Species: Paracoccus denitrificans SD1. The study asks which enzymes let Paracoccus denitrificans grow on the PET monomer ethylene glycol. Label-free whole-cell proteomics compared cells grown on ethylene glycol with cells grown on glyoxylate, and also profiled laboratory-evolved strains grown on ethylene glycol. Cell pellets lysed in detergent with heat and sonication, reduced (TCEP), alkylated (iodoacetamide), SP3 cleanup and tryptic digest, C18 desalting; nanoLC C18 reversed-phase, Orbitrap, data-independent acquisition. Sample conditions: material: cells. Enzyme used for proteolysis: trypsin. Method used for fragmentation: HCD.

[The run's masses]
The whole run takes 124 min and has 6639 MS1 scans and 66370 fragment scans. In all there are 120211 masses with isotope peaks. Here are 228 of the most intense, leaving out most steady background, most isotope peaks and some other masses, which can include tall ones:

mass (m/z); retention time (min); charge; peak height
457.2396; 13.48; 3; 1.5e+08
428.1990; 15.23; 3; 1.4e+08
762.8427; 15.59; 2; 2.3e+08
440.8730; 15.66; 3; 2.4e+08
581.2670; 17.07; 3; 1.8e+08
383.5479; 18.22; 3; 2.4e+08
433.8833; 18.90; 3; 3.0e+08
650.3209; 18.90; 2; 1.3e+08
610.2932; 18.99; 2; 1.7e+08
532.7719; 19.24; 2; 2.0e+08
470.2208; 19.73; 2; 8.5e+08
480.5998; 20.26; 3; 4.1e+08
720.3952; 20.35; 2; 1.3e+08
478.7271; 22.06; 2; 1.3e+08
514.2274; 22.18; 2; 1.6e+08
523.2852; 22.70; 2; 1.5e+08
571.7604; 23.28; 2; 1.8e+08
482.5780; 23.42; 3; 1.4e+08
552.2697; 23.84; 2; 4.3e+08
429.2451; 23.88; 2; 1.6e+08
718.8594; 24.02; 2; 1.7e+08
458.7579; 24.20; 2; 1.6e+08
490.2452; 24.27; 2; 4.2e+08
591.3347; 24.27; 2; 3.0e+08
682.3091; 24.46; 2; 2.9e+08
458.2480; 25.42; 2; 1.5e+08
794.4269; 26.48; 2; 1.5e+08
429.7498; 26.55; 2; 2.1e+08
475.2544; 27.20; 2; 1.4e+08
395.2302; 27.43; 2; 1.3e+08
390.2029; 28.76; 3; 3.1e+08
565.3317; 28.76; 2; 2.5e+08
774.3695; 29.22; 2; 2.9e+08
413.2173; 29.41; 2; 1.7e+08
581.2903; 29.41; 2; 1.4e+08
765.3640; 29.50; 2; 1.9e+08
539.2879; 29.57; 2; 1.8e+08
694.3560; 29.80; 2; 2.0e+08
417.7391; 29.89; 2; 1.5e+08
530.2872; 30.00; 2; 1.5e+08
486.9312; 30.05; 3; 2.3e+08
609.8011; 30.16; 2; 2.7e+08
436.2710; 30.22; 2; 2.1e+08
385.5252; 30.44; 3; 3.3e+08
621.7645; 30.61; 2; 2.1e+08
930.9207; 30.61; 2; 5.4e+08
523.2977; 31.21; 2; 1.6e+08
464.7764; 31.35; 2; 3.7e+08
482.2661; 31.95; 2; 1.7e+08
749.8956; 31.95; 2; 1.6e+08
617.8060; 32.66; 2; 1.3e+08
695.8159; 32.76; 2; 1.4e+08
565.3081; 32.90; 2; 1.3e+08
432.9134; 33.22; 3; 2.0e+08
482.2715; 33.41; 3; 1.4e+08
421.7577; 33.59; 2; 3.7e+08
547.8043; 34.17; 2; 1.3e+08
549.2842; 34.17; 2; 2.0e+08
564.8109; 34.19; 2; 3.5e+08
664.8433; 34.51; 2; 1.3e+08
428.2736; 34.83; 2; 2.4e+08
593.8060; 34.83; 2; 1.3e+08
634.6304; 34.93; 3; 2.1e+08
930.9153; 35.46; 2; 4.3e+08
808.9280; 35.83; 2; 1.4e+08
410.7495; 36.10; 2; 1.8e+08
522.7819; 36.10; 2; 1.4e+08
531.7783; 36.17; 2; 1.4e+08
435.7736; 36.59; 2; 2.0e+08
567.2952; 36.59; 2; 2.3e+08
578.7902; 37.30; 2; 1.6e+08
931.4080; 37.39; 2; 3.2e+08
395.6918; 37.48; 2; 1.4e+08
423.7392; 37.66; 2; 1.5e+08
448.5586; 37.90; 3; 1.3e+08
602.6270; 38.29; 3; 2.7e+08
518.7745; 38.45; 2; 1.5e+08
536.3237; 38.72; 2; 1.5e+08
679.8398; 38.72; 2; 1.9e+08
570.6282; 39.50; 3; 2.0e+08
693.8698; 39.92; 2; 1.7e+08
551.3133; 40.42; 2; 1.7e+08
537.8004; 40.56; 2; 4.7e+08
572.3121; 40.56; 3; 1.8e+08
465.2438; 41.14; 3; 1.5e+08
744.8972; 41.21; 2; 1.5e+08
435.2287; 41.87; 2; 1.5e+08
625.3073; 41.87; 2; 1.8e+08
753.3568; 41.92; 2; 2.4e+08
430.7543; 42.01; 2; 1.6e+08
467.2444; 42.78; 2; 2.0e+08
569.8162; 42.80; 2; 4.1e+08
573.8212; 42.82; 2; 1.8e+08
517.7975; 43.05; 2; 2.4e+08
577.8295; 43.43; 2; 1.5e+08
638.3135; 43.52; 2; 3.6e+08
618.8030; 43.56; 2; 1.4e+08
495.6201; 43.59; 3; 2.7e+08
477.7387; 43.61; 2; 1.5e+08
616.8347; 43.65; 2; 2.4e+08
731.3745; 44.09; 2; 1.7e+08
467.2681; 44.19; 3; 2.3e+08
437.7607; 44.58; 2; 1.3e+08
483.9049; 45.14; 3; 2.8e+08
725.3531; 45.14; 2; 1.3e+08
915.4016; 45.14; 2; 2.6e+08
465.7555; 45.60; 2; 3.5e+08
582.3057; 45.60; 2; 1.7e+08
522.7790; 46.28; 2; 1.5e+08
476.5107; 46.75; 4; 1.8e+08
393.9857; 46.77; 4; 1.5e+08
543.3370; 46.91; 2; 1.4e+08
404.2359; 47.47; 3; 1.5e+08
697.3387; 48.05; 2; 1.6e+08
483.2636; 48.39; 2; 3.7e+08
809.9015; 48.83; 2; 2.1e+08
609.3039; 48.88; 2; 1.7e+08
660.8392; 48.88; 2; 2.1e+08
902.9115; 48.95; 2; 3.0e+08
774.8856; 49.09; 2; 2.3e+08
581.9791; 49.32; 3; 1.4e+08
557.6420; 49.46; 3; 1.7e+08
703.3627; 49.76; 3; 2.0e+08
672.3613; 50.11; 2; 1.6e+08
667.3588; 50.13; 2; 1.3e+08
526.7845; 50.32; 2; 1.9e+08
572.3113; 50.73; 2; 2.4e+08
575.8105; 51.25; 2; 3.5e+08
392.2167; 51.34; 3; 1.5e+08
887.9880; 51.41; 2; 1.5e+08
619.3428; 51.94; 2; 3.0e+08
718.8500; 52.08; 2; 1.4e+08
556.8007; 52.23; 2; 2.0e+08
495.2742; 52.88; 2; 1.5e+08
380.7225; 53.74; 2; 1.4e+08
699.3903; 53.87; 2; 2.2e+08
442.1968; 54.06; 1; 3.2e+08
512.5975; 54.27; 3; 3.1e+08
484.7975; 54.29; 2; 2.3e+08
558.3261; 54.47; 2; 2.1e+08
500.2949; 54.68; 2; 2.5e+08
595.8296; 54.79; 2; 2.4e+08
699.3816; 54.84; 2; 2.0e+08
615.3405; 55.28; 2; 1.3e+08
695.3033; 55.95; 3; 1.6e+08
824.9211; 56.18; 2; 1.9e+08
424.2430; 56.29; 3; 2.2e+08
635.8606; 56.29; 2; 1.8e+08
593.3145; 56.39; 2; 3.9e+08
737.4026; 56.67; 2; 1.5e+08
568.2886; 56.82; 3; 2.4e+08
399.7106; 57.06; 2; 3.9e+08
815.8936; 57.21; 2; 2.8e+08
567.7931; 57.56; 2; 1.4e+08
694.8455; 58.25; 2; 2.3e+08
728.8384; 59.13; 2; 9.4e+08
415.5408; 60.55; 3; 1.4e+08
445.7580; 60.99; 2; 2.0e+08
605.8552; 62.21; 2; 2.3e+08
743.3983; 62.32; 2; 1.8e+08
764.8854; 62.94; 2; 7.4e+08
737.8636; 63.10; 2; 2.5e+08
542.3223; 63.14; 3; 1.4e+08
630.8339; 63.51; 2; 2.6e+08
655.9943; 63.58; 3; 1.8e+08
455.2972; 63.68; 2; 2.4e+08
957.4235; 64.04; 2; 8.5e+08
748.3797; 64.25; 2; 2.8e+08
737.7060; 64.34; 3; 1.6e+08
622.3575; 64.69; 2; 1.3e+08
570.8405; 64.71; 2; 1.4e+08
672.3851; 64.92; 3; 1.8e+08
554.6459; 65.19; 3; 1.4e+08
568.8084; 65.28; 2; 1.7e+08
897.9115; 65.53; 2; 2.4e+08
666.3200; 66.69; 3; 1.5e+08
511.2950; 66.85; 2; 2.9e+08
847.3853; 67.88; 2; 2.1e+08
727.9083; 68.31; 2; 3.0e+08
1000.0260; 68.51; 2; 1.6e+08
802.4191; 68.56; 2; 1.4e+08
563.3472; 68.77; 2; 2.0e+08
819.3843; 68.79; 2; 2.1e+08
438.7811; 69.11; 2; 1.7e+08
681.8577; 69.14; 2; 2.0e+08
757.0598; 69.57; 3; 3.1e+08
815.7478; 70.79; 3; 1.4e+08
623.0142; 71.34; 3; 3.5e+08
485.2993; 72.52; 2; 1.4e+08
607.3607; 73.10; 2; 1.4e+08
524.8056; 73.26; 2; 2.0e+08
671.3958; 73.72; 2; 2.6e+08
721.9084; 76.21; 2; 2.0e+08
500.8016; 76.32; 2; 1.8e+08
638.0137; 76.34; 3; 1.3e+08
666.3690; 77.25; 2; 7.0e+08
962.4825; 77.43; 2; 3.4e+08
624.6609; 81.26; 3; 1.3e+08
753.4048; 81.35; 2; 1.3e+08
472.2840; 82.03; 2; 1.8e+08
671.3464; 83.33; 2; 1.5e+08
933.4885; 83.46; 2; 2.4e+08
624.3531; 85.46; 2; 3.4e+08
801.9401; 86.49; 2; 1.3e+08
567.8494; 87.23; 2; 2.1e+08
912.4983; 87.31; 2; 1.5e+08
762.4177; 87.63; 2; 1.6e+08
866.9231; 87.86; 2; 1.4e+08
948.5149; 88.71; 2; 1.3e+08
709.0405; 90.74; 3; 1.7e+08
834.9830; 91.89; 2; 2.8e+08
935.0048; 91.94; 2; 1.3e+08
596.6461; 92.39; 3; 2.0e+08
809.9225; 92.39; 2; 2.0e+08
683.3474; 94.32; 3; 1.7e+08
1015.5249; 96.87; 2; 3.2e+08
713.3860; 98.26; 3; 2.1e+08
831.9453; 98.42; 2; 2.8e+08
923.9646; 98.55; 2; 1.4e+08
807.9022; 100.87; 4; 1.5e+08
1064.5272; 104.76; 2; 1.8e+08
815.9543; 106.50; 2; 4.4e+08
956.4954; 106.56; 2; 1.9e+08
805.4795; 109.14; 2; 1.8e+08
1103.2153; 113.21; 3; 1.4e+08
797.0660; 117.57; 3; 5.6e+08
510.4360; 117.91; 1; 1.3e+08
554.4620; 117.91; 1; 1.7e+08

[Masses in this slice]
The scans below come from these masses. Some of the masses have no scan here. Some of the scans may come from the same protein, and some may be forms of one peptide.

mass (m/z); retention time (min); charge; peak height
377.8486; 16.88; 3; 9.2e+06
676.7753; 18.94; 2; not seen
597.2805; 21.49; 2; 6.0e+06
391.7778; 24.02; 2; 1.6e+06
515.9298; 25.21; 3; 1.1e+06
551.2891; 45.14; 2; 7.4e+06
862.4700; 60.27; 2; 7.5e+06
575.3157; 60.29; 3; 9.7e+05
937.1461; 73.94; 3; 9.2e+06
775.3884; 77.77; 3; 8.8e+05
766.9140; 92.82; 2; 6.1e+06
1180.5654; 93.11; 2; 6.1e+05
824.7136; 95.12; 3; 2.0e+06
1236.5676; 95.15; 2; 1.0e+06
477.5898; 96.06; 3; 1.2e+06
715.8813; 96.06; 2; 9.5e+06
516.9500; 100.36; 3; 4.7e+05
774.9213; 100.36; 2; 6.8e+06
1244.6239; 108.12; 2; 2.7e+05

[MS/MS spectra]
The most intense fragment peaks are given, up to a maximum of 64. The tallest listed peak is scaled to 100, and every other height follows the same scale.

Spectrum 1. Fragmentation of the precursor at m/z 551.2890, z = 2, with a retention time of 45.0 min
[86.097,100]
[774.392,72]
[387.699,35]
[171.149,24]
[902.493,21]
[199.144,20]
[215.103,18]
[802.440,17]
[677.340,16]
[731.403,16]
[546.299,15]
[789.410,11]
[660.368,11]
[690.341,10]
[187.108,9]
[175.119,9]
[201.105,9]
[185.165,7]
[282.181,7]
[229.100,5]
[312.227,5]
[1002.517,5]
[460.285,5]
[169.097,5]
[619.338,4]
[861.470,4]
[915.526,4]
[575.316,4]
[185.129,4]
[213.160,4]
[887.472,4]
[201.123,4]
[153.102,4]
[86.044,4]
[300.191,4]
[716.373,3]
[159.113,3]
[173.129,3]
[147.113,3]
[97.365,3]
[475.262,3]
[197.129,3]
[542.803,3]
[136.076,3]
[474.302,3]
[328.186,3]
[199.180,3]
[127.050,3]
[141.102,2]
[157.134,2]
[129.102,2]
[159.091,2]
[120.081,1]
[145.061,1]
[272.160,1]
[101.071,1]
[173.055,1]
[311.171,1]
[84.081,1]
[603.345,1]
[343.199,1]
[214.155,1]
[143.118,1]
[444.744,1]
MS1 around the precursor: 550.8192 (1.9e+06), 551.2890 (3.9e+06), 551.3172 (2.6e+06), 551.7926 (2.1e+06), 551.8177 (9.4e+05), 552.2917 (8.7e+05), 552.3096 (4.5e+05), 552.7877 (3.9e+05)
Match: VDIPMANVSR
Assignment confidence: near certain
Next best: none found
From: ABC transporter related protein (Pden_4066, A1B9D8)
Matched peaks:
86.097  imm. L/I
774.392  y7+
387.699  y7++
215.103  b2+
677.340  y6+
546.299  y5+
187.108  a2+
175.119  y1+
201.105  int PM-CO
229.100  int PM
887.472  y8+
300.191  a3+
475.262  y4+
328.186  b3+
Looks chimeric with: VVLVDDSVVR (2+), giving b2+ 199.144, b3+ 312.227, y4+ 460.285, y5+ 575.316, y6+ 690.341, y7+ 789.410, y8+ 902.493

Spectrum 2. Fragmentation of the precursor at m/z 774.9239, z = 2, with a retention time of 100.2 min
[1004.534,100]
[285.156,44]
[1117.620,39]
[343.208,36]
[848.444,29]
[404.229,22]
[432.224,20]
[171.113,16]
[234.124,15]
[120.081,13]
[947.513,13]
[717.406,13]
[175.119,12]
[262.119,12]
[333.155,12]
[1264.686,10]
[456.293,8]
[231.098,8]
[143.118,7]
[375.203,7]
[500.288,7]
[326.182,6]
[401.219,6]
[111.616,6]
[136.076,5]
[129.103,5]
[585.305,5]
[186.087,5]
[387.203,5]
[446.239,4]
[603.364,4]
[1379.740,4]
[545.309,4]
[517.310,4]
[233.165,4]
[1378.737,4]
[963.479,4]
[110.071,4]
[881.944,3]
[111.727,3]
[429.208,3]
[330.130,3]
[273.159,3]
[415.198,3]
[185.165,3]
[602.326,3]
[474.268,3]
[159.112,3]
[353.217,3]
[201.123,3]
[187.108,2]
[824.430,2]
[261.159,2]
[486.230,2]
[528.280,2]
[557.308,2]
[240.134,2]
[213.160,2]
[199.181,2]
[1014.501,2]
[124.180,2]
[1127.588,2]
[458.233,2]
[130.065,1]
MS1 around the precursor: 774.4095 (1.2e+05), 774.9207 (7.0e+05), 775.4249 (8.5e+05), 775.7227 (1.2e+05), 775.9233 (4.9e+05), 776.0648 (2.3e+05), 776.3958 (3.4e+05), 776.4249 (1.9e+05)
Match: VANFIGVMNFLPAR
Assignment confidence: near certain
Next best: none found
From: ABC transporter related protein (Pden_4066, A1B9D8)
Matched peaks:
1004.534  y9+
285.156  b3+
1117.620  y10+
343.208  y3+
848.444  y7+
404.229  a4+
432.224  b4+
171.113  b2+
234.124  int NF-CO
120.081  imm. F
947.513  y8+
717.406  y6+
175.119  y1+
262.119  int NF
333.155  int ANF
1264.686  y11+
456.293  y4+
143.118  a2+
375.203  int NFI
326.182  y3-NH3+
401.219  int IGVM
585.305  b6-NH3+
186.087  int AN
446.239  int ANFI
603.364  y5+
1379.740  y12+ isotope
545.309  b5+
517.310  a5+
233.165  int FI-CO
1378.737  y12+
415.198  b4-NH3+
602.326  b6+
261.159  int FI
528.280  b5-NH3+

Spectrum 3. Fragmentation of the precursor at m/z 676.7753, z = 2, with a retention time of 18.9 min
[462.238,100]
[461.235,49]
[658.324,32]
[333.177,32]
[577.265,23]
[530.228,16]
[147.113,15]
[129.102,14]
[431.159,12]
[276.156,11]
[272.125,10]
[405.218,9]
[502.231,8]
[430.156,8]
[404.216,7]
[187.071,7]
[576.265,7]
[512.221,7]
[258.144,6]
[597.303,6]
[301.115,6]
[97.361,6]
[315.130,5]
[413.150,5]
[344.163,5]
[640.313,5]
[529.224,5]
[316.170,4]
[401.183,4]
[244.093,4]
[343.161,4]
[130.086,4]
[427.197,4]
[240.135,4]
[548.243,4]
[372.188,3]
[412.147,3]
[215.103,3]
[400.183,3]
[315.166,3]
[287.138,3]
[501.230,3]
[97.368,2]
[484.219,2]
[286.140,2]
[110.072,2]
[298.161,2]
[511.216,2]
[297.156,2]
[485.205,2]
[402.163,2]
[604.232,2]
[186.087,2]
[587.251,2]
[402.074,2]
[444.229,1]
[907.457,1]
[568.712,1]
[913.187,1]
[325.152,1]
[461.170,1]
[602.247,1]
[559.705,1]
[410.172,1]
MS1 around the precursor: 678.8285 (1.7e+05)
Match: unassigned

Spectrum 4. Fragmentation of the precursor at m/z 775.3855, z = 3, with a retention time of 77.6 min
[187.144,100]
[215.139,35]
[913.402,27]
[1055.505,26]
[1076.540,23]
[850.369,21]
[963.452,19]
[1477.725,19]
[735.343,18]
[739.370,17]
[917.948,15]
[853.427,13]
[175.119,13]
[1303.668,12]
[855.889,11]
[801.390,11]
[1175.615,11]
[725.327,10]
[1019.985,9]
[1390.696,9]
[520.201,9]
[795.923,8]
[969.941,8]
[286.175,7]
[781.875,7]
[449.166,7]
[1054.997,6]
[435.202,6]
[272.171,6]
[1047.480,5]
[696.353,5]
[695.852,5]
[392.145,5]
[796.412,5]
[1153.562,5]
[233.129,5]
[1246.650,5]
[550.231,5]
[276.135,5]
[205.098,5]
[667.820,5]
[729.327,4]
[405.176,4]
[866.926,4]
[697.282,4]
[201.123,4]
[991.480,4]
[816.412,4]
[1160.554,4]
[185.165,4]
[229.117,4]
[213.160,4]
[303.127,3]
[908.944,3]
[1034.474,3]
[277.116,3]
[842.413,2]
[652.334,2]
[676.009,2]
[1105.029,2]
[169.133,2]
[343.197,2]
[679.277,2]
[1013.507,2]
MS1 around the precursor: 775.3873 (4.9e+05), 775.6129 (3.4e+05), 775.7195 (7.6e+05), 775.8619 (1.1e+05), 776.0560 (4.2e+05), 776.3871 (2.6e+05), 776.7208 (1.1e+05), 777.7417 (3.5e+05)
Match: TIAGFEDISSGAVLIDGKDMER
Assignment confidence: near certain
Next best: none found
From: ABC transporter related protein (Pden_4066, A1B9D8)
Matched peaks:
187.144  a2+
215.139  b2+
1055.505  y20++
1076.540  y9+
850.369  y7+
963.452  y8+
1477.725  y14+
735.343  y6+
739.370  y14++
917.948  y17++
853.427  y16++
175.119  y1+
1303.668  y12+
1175.615  y10+
1019.985  y19++
1390.696  y13+
795.923  y15++
286.175  b3+
449.166  int GFED
435.202  y3+
696.353  y13++ isotope
695.852  y13++
392.145  int FED
1246.650  y11+
550.231  y4+
276.135  int AGF
205.098  int GF
405.176  int AGFE
201.123  int IS
991.480  y18++
185.165  int VL-CO
229.117  int DI
213.160  int VL
908.944  y17-H2O++
277.116  int FE
652.334  y12++
343.197  b4+

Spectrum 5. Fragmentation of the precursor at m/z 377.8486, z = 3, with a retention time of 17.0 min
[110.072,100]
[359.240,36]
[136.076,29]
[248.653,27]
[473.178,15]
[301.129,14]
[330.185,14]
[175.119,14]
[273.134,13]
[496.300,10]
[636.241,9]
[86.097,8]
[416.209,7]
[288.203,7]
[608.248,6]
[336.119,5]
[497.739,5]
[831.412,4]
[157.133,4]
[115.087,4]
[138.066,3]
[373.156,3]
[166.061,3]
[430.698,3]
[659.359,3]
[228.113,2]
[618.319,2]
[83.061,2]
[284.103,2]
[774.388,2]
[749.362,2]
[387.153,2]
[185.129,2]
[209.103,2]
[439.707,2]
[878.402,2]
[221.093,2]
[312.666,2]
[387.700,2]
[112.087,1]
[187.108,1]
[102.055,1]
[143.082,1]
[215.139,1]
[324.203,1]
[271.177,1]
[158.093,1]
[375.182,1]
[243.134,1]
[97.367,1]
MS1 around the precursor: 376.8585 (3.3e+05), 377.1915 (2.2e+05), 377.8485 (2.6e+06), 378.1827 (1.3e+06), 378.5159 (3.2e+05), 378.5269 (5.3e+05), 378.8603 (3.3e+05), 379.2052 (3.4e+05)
Match: HYGDYHALR
Assignment confidence: near certain
Next best: none found
From: ABC transporter related protein (Pden_4066, A1B9D8)
Matched peaks:
110.072  imm. H
359.240  y3+
136.076  imm. Y
248.653  y4++
473.178  b4+
301.129  b2+
330.185  y5++
175.119  y1+
273.134  a2+
496.300  y4+
636.241  b5+
86.097  imm. L/I
416.209  y7++
288.203  y2+
608.248  a5+
336.119  int YGD
497.739  y8++
831.412  y7+
157.133  int AL-CO
659.359  y5+
774.388  y6+
387.153  b6++
185.129  int AL
209.103  int HA
221.093  int YG
387.700  y6++
112.087  imm. R-NH3
271.177  y2-NH3+
158.093  y1-NH3+

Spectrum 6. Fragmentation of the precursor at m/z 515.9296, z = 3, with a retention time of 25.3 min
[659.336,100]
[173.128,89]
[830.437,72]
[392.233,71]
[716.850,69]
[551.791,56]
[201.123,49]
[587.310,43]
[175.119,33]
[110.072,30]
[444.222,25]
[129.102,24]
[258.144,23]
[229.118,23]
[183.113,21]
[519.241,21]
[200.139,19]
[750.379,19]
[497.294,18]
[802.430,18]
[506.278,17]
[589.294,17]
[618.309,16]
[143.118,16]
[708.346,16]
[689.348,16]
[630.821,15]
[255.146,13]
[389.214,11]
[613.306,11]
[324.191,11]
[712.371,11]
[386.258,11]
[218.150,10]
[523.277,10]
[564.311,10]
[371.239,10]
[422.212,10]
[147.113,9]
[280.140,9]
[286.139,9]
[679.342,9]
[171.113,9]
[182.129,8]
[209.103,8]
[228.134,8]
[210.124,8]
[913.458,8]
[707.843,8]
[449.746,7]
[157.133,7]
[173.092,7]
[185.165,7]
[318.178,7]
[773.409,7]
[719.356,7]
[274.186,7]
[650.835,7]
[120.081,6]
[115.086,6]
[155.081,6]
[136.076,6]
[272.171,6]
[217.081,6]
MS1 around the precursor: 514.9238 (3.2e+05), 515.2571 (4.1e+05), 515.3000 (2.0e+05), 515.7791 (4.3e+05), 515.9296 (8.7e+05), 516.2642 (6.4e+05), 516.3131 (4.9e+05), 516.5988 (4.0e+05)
Match: LDGSAGFDGQARPVR
Assignment confidence: near certain
Next best: none found
From: ABC transporter related protein (Pden_4066, A1B9D8)
Matched peaks:
659.336  y13++
392.233  y7++
716.850  y14++
551.791  y10++
201.123  a2+
587.310  y11++
175.119  y1+
258.144  a3+
229.118  b2+
630.821  y12++
523.277  y9++
371.239  y3+
286.139  b3+
707.843  y14-H2O++
449.746  y8++
274.186  y2+
120.081  imm. F
Looks chimeric with: QVLAVGEDAK (2+), giving y1+ 147.113, y2+ 218.150, b2+ 228.134, y5+ 519.241, y6+ 618.309, y7+ 689.348, y8+ 802.430

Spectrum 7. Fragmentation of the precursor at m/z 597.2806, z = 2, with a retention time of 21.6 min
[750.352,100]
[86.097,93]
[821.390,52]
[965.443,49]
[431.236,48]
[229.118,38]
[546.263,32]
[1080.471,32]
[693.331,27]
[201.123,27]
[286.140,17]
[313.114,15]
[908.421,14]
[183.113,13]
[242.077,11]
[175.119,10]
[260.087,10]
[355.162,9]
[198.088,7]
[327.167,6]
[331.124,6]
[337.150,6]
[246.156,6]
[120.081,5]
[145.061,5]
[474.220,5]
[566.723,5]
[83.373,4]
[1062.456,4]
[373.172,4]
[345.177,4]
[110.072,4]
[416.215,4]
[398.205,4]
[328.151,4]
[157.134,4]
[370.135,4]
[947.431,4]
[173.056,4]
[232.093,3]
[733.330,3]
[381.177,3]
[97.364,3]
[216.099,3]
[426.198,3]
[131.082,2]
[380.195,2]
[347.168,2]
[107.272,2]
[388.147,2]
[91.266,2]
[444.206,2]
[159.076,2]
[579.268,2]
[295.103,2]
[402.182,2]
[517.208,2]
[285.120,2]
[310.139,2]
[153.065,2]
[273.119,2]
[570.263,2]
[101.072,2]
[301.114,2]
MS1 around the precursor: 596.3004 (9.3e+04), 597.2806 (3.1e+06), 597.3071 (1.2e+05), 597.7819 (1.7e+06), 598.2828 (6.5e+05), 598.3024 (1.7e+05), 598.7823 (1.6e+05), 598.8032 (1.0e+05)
Relative to scan 6, this peptide measures about 352.22 Da lighter. Shared peaks include that scan's b2+, b3+ and y1+. Moved by the same mass, divided by the ion's charge: scan 6's y9++ to 347.168 (y6++ here).
Match: LDGSAGFDGQAR
Assignment confidence: near certain
Next best: none found
From: ABC transporter related protein (Pden_4066, A1B9D8)
Matched peaks:
750.352  y7+
86.097  imm. L/I
821.390  y8+
965.443  y10+
431.236  y4+
229.118  b2+
546.263  y5+
1080.471  y11+
693.331  y6+
201.123  a2+
286.140  b3+
908.421  y9+
242.077  int DGS-H2O
175.119  y1+
260.087  int DGS
355.162  b4-H2O+
198.088  int GSA-H2O
331.124  int DGSA
246.156  y2+
120.081  imm. F
145.061  int GS
474.220  y10-H2O++
1062.456  y11-H2O+
373.172  b4+
345.177  a4+
416.215  a5+
947.431  y10-H2O+
173.056  int DG
733.330  y7-NH3+
216.099  int GSA
426.198  b5-H2O+
131.082  int SA-CO
347.168  y6++
444.206  b5+
159.076  int SA
273.119  int GSAG
101.072  imm. Q
301.114  int DGQ

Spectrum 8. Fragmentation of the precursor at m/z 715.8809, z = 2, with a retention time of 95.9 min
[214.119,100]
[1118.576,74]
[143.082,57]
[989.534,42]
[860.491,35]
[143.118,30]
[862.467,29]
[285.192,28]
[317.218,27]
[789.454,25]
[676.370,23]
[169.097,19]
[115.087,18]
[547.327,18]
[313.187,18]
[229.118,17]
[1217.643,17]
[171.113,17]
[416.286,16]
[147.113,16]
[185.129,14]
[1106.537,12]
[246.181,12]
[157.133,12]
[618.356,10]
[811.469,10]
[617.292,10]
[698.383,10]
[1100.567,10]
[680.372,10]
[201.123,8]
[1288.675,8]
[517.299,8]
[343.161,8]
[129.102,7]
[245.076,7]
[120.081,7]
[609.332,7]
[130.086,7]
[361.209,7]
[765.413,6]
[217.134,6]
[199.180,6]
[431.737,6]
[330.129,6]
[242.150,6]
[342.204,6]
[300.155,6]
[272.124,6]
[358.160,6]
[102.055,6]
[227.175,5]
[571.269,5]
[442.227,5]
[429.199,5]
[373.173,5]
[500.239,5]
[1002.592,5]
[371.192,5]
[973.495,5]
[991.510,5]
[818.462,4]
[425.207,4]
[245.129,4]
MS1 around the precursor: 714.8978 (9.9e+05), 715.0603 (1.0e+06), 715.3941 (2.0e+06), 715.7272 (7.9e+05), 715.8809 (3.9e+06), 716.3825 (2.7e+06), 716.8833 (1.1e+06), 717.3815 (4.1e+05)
Match: AAAVEEALEMVGLK
Assignment confidence: near certain
Next best: none found
From: ABC transporter related protein (Pden_4066, A1B9D8)
Matched peaks:
214.119  b3+
1118.576  y10+
143.082  b2+
989.534  y9+
860.491  y8+
143.118  int AV-CO
285.192  a4+
317.218  y3+
789.454  y7+
676.370  y6+
115.087  a2+
547.327  y5+
313.187  b4+
229.118  int VE
1217.643  y11+
171.113  int AV
416.286  y4+
147.113  y1+
185.129  int AL
157.133  int AL-CO
1100.567  y10-H2O+
201.123  int VE-CO
1288.675  y12+
129.102  y1-H2O+
609.332  y11++
130.086  y1-NH3+
330.129  int EEA
242.150  int AAV
300.155  int AVE
358.160  int VEE
102.055  imm. E
571.269  b6+
442.227  b5+
429.199  int AVEE
371.192  int AAVE

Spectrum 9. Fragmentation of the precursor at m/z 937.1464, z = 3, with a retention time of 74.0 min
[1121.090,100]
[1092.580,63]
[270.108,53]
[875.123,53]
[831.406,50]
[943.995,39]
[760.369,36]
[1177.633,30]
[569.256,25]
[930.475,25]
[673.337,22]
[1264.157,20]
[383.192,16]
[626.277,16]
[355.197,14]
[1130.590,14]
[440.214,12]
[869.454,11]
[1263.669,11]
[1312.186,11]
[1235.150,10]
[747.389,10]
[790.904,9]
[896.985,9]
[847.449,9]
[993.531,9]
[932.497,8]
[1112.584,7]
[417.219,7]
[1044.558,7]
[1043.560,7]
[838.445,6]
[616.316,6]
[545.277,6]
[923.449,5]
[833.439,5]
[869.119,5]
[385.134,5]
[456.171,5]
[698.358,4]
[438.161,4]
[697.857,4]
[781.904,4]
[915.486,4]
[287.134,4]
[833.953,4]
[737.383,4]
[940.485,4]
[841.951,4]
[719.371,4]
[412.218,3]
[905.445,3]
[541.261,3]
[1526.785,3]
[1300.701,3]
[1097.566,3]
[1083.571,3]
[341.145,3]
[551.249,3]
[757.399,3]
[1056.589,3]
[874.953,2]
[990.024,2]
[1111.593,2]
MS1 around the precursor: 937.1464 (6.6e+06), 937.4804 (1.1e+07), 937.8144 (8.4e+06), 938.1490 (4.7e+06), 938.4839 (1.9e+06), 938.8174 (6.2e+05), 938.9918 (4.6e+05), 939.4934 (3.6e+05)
Match: ADPGDLGPTVGFRPEAVSLVASGAQGANR
Assignment confidence: near certain
Next best: none found
From: ABC transporter related protein (Pden_4066, A1B9D8)
Matched peaks:
1121.090  y23++
1092.580  y22++
270.108  int DPG
875.123  y27+++
831.406  y9+
943.995  y19++
760.369  y8+
1177.633  y24++
569.256  b6+
930.475  y10+
673.337  y7+
383.192  int PGDL
626.277  b7+
355.197  int GPTV
1130.590  y12+
440.214  int PGDLG
1263.669  y26++
1312.186  y27++
1235.150  y25++
993.531  y20++
1112.584  y12-H2O+
417.219  y4+
1044.558  y11+ isotope
1043.560  y11+
616.316  y6+
545.277  y5+
923.449  b10+
833.439  y17-NH3++
385.134  int DPGD
456.171  b5+
438.161  b5-H2O+
915.486  y18++
287.134  int ASGA
940.485  b19++
841.951  y17++
905.445  b10-H2O+
541.261  a6+
1526.785  y16+
1300.701  y14+
1097.566  b23++
1083.571  y22-H2O++
341.145  b4+
551.249  b6-H2O+
990.024  b20++

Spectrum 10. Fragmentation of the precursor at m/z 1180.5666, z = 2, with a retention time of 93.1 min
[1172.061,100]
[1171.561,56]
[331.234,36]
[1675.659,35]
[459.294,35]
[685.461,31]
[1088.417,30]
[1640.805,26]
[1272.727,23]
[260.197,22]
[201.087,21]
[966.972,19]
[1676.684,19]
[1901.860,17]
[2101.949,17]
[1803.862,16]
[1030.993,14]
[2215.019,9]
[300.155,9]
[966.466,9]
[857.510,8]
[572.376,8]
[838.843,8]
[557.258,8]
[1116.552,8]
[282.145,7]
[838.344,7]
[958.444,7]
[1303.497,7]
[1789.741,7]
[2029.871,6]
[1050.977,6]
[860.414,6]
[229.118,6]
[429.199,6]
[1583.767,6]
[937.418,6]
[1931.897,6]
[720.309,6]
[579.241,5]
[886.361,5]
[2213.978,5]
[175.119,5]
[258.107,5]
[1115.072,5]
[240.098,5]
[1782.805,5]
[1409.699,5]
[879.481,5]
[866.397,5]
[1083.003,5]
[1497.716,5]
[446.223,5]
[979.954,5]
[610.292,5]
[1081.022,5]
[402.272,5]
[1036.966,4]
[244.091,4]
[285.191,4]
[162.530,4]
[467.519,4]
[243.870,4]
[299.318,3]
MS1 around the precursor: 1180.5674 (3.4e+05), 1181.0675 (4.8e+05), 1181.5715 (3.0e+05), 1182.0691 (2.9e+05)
Match: unassigned

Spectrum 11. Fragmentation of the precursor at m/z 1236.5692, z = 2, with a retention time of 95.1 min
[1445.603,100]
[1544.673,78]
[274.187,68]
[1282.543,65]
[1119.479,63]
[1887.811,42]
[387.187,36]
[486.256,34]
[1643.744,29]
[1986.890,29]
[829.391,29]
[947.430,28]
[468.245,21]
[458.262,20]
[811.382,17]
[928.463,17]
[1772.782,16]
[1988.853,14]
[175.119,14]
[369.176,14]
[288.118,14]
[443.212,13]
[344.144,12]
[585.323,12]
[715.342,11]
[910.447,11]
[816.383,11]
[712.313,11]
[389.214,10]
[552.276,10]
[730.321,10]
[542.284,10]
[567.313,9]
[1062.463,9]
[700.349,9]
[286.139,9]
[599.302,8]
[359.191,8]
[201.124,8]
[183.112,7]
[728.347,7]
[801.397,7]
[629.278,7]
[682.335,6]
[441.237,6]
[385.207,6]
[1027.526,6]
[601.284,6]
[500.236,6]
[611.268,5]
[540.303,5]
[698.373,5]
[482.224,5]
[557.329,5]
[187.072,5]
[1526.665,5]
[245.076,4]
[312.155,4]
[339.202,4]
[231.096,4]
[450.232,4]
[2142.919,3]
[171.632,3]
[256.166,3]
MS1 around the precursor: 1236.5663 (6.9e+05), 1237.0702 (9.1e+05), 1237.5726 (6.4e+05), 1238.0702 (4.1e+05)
Match: VTEGVVDEVVYYGDMTYYDVR
Assignment confidence: near certain
Next best: none found
From: ABC transporter related protein (Pden_4066, A1B9D8)
Matched peaks:
1445.603  y11+
1544.673  y12+
274.187  y2+
1282.543  y10+
1119.479  y9+
1887.811  y15+
387.187  b4+
486.256  b5+
1643.744  y13+
1986.890  y16+
829.391  b8+
947.430  y7+
468.245  b5-H2O+
458.262  a5+
811.382  b8-H2O+
928.463  b9+
1772.782  y14+
175.119  y1+
369.176  b4-H2O+
288.118  int TEG
443.212  int VVDE
344.144  int VDE
585.323  b6+
715.342  y5+
910.447  b9-H2O+
816.383  y6+
389.214  y3+
552.276  y4+
567.313  b6-H2O+
1062.463  y8+
700.349  b7+
286.139  int EGV
359.191  a4+
201.124  b2+
183.112  b2-H2O+
801.397  a8+
682.335  b7-H2O+
385.207  int EGVV
1027.526  b10+
557.329  a6+
187.072  int EG
1526.665  y12-H2O+
245.076  int DE
312.155  b3-H2O+
231.096  int TE
256.166  int GVV

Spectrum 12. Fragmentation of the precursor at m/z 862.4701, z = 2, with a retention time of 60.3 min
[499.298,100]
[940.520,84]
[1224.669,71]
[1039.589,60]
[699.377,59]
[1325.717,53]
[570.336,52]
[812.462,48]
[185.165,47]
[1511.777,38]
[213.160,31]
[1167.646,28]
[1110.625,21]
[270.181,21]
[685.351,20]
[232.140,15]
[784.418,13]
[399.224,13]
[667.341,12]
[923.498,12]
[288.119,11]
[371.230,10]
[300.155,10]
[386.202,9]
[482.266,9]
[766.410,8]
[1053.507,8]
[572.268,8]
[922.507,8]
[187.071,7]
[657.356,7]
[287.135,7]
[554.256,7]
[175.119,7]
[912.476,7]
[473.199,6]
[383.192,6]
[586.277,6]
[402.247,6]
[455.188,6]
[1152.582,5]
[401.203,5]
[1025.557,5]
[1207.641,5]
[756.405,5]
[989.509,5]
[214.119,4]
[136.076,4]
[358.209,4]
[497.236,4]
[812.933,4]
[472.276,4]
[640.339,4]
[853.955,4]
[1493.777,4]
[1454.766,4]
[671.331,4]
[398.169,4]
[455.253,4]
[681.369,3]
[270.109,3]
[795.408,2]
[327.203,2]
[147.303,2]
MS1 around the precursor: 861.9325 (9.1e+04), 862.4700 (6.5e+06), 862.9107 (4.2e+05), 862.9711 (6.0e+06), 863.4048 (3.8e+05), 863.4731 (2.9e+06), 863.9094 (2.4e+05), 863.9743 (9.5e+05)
Match: VLGETGGAVQIEAPGLGR
Assignment confidence: near certain
Next best: none found
From: ABC transporter related protein (Pden_4066, A1B9D8)
Matched peaks:
499.298  y5+
940.520  y9+
1224.669  y13+
1039.589  y10+
699.377  y7+
1325.717  y14+
570.336  y6+
812.462  y8+
185.165  a2+
1511.777  y16+
213.160  b2+
1167.646  y12+
1110.625  y11+
270.181  b3+
685.351  b8+
232.140  y2+
784.418  b9+
399.224  b4+
667.341  b8-H2O+
923.498  y9-NH3+
288.119  int GET
371.230  a4+
300.155  int LGE
482.266  b5-H2O+
766.410  b9-H2O+
922.507  y9-H2O+
187.071  int GE
657.356  a8+
287.135  int TGGA
175.119  y1+
912.476  b10+
402.247  y4+
401.203  int LGET
1025.557  b11+
1207.641  b13-H2O+
812.933  y17++
853.955  parent-NH3++
1493.777  y16-H2O+
1454.766  y15+
681.369  y7-H2O+
270.109  int GET-H2O

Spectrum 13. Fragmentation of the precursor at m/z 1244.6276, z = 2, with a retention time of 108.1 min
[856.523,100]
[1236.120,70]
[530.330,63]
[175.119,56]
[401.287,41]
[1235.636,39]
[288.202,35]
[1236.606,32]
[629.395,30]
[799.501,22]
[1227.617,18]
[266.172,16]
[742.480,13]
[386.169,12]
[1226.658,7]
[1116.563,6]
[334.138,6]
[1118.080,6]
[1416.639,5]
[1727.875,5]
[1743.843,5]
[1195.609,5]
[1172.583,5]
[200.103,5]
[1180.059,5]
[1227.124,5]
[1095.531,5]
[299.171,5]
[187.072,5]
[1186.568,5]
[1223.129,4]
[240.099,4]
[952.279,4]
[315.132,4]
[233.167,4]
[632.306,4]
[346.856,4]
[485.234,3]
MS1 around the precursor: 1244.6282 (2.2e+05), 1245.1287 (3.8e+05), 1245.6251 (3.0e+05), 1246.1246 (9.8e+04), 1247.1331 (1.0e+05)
Match: unknown

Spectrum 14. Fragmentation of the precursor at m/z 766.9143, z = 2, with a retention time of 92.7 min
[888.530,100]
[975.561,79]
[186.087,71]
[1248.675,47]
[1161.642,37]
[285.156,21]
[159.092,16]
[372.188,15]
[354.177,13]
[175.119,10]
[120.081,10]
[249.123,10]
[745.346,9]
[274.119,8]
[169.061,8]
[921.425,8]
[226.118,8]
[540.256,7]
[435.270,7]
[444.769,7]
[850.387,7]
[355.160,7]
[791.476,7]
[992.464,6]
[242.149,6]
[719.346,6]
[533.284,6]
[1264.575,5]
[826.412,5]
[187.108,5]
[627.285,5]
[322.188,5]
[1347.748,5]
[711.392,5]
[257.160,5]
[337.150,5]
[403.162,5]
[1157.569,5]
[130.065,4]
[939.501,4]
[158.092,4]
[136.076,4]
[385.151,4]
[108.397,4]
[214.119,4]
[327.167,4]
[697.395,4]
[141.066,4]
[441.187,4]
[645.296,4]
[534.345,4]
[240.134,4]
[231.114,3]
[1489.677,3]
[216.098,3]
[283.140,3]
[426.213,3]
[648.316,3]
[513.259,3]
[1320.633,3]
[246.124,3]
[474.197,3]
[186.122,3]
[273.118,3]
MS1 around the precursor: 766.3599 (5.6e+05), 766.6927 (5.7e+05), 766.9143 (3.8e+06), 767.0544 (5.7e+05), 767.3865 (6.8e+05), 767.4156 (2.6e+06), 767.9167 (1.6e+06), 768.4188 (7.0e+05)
Match: ANVSWSPGSLVLFR
Assignment confidence: near certain
Next best: none found
From: ABC transporter related protein (Pden_4066, A1B9D8)
Matched peaks:
888.530  y8+
975.561  y9+
186.087  b2+
1248.675  y11+
1161.642  y10+
285.156  b3+
159.092  imm. W
372.188  b4+
354.177  b4-H2O+
175.119  y1+
120.081  imm. F
274.119  int SW
169.061  b2-NH3+
540.256  b5-H2O+
435.270  y3+
444.769  y8++
355.160  b4-NH3+
791.476  y7+
187.108  int VS
627.285  b6-H2O+
322.188  y2+
1347.748  y12+
257.160  a3+
158.092  a2+
214.119  int NV
645.296  b6+
534.345  y4+
246.124  int SW-CO
186.122  int NV-CO
Looks chimeric with: GALAEIAALPQSGQAAMADWTAR (3+), giving b3+ 242.149, y4+ 533.284, y6+ 719.346, y7+ 850.387, y8+ 921.425, y9+ 992.464, y12+ 1264.575, y14+ 1489.677

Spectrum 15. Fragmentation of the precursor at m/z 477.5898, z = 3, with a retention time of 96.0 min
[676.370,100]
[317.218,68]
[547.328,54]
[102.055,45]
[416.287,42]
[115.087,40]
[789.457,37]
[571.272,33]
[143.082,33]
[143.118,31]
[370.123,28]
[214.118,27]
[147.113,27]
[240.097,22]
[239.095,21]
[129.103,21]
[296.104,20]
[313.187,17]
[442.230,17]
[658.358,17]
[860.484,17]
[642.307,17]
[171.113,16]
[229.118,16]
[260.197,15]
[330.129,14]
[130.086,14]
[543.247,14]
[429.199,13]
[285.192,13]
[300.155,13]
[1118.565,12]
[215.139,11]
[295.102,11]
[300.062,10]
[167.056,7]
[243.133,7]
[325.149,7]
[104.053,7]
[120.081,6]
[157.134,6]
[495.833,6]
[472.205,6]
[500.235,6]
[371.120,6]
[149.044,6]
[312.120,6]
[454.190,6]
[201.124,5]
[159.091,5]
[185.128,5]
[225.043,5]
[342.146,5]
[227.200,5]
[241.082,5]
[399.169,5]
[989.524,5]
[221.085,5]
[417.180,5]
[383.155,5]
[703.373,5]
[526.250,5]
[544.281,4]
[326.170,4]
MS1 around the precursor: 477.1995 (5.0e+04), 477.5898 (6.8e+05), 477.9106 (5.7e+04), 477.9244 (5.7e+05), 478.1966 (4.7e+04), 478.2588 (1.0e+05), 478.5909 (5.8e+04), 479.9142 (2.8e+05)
The same neutral mass as scan 8, at another charge and at about the same time. The peaks in common include that scan's y3+, y4+, y5+, y6+, y7+, y8+, y9+ and y10+.
Match: AAAVEEALEMVGLK
Assignment confidence: near certain
Next best: none found
From: ABC transporter related protein (Pden_4066, A1B9D8)
Matched peaks:
676.370  y6+
317.218  y3+
547.328  y5+
102.055  imm. E
416.287  y4+
115.087  a2+
789.457  y7+
571.272  b6+
143.082  b2+
143.118  int AV-CO
214.118  b3+
147.113  y1+
129.103  y1-H2O+
313.187  b4+
442.230  b5+
658.358  y6-H2O+
860.484  y8+
642.307  b7+
171.113  int AV
229.118  int VE
260.197  y2+
330.129  int EEA
130.086  y1-NH3+
429.199  int AVEE
285.192  a4+
300.155  int AVE
1118.565  y10+
215.139  int LE-CO
243.133  int LE
104.053  imm. M
157.134  int AL-CO
312.120  int EEA-H2O
201.124  int VE-CO
185.128  int AL
989.524  y9+
417.180  int EMVG

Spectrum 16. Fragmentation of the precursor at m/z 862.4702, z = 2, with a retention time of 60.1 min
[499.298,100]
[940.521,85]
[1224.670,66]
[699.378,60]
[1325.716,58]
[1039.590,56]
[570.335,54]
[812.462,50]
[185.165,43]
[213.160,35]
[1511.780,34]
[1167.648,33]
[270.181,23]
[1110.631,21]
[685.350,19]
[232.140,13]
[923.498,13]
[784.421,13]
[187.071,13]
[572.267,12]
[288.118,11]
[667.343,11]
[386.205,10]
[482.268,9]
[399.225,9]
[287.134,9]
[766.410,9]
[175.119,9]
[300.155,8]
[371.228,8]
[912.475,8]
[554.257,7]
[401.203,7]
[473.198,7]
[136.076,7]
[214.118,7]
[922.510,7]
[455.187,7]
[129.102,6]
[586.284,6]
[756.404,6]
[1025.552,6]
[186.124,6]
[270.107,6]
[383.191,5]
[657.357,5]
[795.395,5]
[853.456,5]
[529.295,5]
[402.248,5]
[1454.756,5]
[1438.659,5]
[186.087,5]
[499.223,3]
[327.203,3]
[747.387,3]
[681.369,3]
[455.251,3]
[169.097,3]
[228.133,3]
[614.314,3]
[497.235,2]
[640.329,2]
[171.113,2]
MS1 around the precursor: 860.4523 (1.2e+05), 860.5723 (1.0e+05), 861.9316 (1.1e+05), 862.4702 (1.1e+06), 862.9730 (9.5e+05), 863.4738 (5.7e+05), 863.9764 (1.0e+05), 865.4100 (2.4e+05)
The same precursor as scan 12 and at about the same time. The peaks in common include that scan's y9+, y10+, y11+, y12+, y13+, y14+, y15+ and y16+.
Match: VLGETGGAVQIEAPGLGR
Assignment confidence: near certain
Next best: none found
From: ABC transporter related protein (Pden_4066, A1B9D8)
Matched peaks:
499.298  y5+
940.521  y9+
1224.670  y13+
699.378  y7+
1325.716  y14+
1039.590  y10+
570.335  y6+
812.462  y8+
185.165  a2+
213.160  b2+
1511.780  y16+
1167.648  y12+
270.181  b3+
1110.631  y11+
685.350  b8+
232.140  y2+
923.498  y9-NH3+
784.421  b9+
187.071  int GE
288.118  int GET
667.343  b8-H2O+
399.225  b4+
287.134  int TGGA
766.410  b9-H2O+
175.119  y1+
300.155  int LGE
371.228  a4+
912.475  b10+
401.203  int LGET
922.510  y9-H2O+
270.107  int GET-H2O
657.357  a8+
402.248  y4+
1454.756  y15+
186.087  int GGA
747.387  y16-H2O++
681.369  y7-H2O+
169.097  int AP
228.133  int VQ
614.314  b7+
171.113  int LG

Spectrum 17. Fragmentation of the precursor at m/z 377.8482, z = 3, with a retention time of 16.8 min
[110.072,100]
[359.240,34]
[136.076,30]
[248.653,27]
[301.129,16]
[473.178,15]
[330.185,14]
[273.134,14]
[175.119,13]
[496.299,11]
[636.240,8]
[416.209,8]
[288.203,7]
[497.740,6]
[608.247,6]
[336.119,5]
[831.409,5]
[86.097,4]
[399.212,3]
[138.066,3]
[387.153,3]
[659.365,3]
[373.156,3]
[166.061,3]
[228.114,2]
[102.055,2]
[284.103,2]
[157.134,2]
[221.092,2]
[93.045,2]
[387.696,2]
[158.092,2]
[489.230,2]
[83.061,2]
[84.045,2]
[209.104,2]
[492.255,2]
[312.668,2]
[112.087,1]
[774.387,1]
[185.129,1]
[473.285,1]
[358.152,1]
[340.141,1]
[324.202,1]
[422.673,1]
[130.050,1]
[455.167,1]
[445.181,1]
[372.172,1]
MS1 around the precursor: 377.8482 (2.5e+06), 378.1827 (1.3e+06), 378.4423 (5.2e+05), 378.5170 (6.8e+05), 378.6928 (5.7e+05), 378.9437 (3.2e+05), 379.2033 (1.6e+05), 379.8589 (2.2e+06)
The same precursor as scan 5 and at about the same time. The peaks in common include scan 5's y4++, y5+, y5++, y6+, y6++, y7+, y7++ and y8++.
Match: HYGDYHALR
Assignment confidence: near certain
Next best: none found
From: ABC transporter related protein (Pden_4066, A1B9D8)
Matched peaks:
110.072  imm. H
359.240  y3+
136.076  imm. Y
248.653  y4++
301.129  b2+
473.178  b4+
330.185  y5++
273.134  a2+
175.119  y1+
496.299  y4+
636.240  b5+
416.209  y7++
288.203  y2+
497.740  y8++
608.247  a5+
336.119  int YGD
831.409  y7+
86.097  imm. L/I
387.153  b6++
659.365  y5+
157.134  int AL-CO
221.092  int YG
387.696  y6++
158.092  y1-NH3+
489.230  y8-NH3++
209.104  int HA
112.087  imm. R-NH3
774.387  y6+
185.129  int AL
358.152  b3+
340.141  b3-H2O+
422.673  b7++
455.167  b4-H2O+
445.181  a4+
372.172  parent-NH3+++

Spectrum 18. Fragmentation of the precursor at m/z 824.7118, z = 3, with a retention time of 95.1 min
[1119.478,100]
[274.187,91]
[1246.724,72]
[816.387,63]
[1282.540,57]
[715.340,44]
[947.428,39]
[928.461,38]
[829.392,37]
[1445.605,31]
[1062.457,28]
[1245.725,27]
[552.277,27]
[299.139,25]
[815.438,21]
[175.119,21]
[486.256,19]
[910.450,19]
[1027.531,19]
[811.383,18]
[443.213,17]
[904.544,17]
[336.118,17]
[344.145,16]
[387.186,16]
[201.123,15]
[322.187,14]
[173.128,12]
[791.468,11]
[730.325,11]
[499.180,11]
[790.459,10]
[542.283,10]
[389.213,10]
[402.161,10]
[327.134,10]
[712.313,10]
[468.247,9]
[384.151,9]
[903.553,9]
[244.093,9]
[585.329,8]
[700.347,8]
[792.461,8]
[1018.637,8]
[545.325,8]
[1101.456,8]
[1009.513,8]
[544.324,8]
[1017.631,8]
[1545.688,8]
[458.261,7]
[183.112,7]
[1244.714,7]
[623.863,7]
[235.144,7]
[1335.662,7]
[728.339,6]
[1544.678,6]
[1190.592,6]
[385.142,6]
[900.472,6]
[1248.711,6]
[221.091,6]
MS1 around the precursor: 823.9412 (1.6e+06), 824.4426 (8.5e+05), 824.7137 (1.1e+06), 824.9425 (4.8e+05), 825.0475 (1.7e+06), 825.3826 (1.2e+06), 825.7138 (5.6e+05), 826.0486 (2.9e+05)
Same neutral mass as scan 11, in a different charge state and at about the same time. Shared peaks include scan 11's y5+, y6+, y7+, y8+, y9+, y10+, y11+ and y12+.
Match: VTEGVVDEVVYYGDMTYYDVR
Assignment confidence: near certain
Next best: none found
From: ABC transporter related protein (Pden_4066, A1B9D8)
Matched peaks:
1119.478  y9+
274.187  y2+
816.387  y6+
1282.540  y10+
715.340  y5+
947.428  y7+
928.461  b9+
829.392  b8+
1445.605  y11+
1062.457  y8+
552.277  y4+
299.139  int YY-CO
175.119  y1+
486.256  b5+
910.450  b9-H2O+
1027.531  b10+
811.383  b8-H2O+
443.213  int VVDE
336.118  int YGD
344.145  int VDE
387.186  b4+
201.123  b2+
173.128  a2+
499.180  int YYGD
389.213  y3+
327.134  int YY
468.247  b5-H2O+
585.329  b6+
700.347  b7+
1101.456  y9-H2O+
1009.513  b10-H2O+
1545.688  y12+ isotope
458.261  a5+
183.112  b2-H2O+
1544.678  y12+
1190.592  b11+
900.472  a9+
221.091  int YG
Looks chimeric with: QDGTPMILFVGQIAR (2+), giving b2+ 244.093, b4+ 402.161, y5+ 544.324, y7+ 790.459, y11+ 1244.714

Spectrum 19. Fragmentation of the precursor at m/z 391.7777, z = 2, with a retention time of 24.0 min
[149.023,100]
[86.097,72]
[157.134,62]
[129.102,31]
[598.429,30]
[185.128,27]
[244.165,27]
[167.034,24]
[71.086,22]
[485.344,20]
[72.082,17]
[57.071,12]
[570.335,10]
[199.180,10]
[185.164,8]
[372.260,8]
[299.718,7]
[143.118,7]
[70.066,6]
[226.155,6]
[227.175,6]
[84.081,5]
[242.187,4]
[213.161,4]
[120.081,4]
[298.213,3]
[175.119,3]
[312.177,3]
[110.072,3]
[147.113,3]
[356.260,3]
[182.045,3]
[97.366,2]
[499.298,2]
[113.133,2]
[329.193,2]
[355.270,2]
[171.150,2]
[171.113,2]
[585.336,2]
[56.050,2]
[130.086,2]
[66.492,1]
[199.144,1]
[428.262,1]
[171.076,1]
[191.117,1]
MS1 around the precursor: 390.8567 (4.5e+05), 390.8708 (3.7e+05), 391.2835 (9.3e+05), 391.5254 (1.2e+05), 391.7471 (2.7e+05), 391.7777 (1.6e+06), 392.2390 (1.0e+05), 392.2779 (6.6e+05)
Match: ALILKPK
Assignment confidence: near certain
Next best: none found
From: ABC transporter related protein (Pden_4066, A1B9D8)
Matched peaks:
86.097  imm. L/I
157.134  a2+
129.102  y1-H2O+
598.429  y5+
185.128  b2+
244.165  y2+
485.344  y4+
199.180  int LI-CO
372.260  y3+
299.718  y5++
70.066  imm. P
226.155  y2-H2O+
227.175  int LI
84.081  imm. K-NH3
242.187  int LK
298.213  b3+
147.113  y1+
356.260  y6++
355.270  int ILK
130.086  y1-NH3+
Looks chimeric with: VLAAVGPR (2+), giving y1+ 175.119, b2+ 213.161, y3+ 329.193, y4+ 428.262, y5+ 499.298, y6+ 570.335

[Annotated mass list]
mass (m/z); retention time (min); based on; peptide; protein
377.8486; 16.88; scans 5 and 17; HYGDYHALR; ABC transporter related protein (A1B9D8)
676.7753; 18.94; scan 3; unknown; -
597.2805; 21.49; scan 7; LDGSAGFDGQAR; ABC transporter related protein (A1B9D8)
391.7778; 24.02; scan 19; ALILKPK; ABC transporter related protein (A1B9D8)
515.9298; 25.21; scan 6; LDGSAGFDGQARPVR; ABC transporter related protein (A1B9D8)
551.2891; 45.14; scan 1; VDIPMANVSR; ABC transporter related protein (A1B9D8)
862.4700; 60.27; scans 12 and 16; VLGETGGAVQIEAPGLGR; ABC transporter related protein (A1B9D8)
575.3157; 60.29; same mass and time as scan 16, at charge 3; VLGETGGAVQIEAPGLGR; ABC transporter related protein (A1B9D8)
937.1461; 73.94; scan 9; ADPGDLGPTVGFRPEAVSLVASGAQGANR; ABC transporter related protein (A1B9D8)
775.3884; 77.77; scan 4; TIAGFEDISSGAVLIDGKDMER; ABC transporter related protein (A1B9D8)
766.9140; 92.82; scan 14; ANVSWSPGSLVLFR; ABC transporter related protein (A1B9D8)
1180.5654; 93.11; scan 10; unknown; -
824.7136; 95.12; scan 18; VTEGVVDEVVYYGDMTYYDVR; ABC transporter related protein (A1B9D8)
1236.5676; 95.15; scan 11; VTEGVVDEVVYYGDMTYYDVR; ABC transporter related protein (A1B9D8)
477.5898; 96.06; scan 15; AAAVEEALEMVGLK; ABC transporter related protein (A1B9D8)
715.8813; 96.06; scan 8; AAAVEEALEMVGLK; ABC transporter related protein (A1B9D8)
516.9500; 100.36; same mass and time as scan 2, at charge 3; VANFIGVMNFLPAR; ABC transporter related protein (A1B9D8)
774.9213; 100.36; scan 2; VANFIGVMNFLPAR; ABC transporter related protein (A1B9D8)
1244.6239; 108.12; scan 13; unknown; -

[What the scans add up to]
- Scans 1, 2, 4, 5, 6, 7, 8, 9, 11, 12, 14, 15, 16, 17, 18 and 19: 12 peptides of ABC transporter related protein (Pden_4066, A1B9D8). These scans cover residues 24-32, 60-81, 123-136, 159-165, 242-348 and 366-379 of its 379 residues.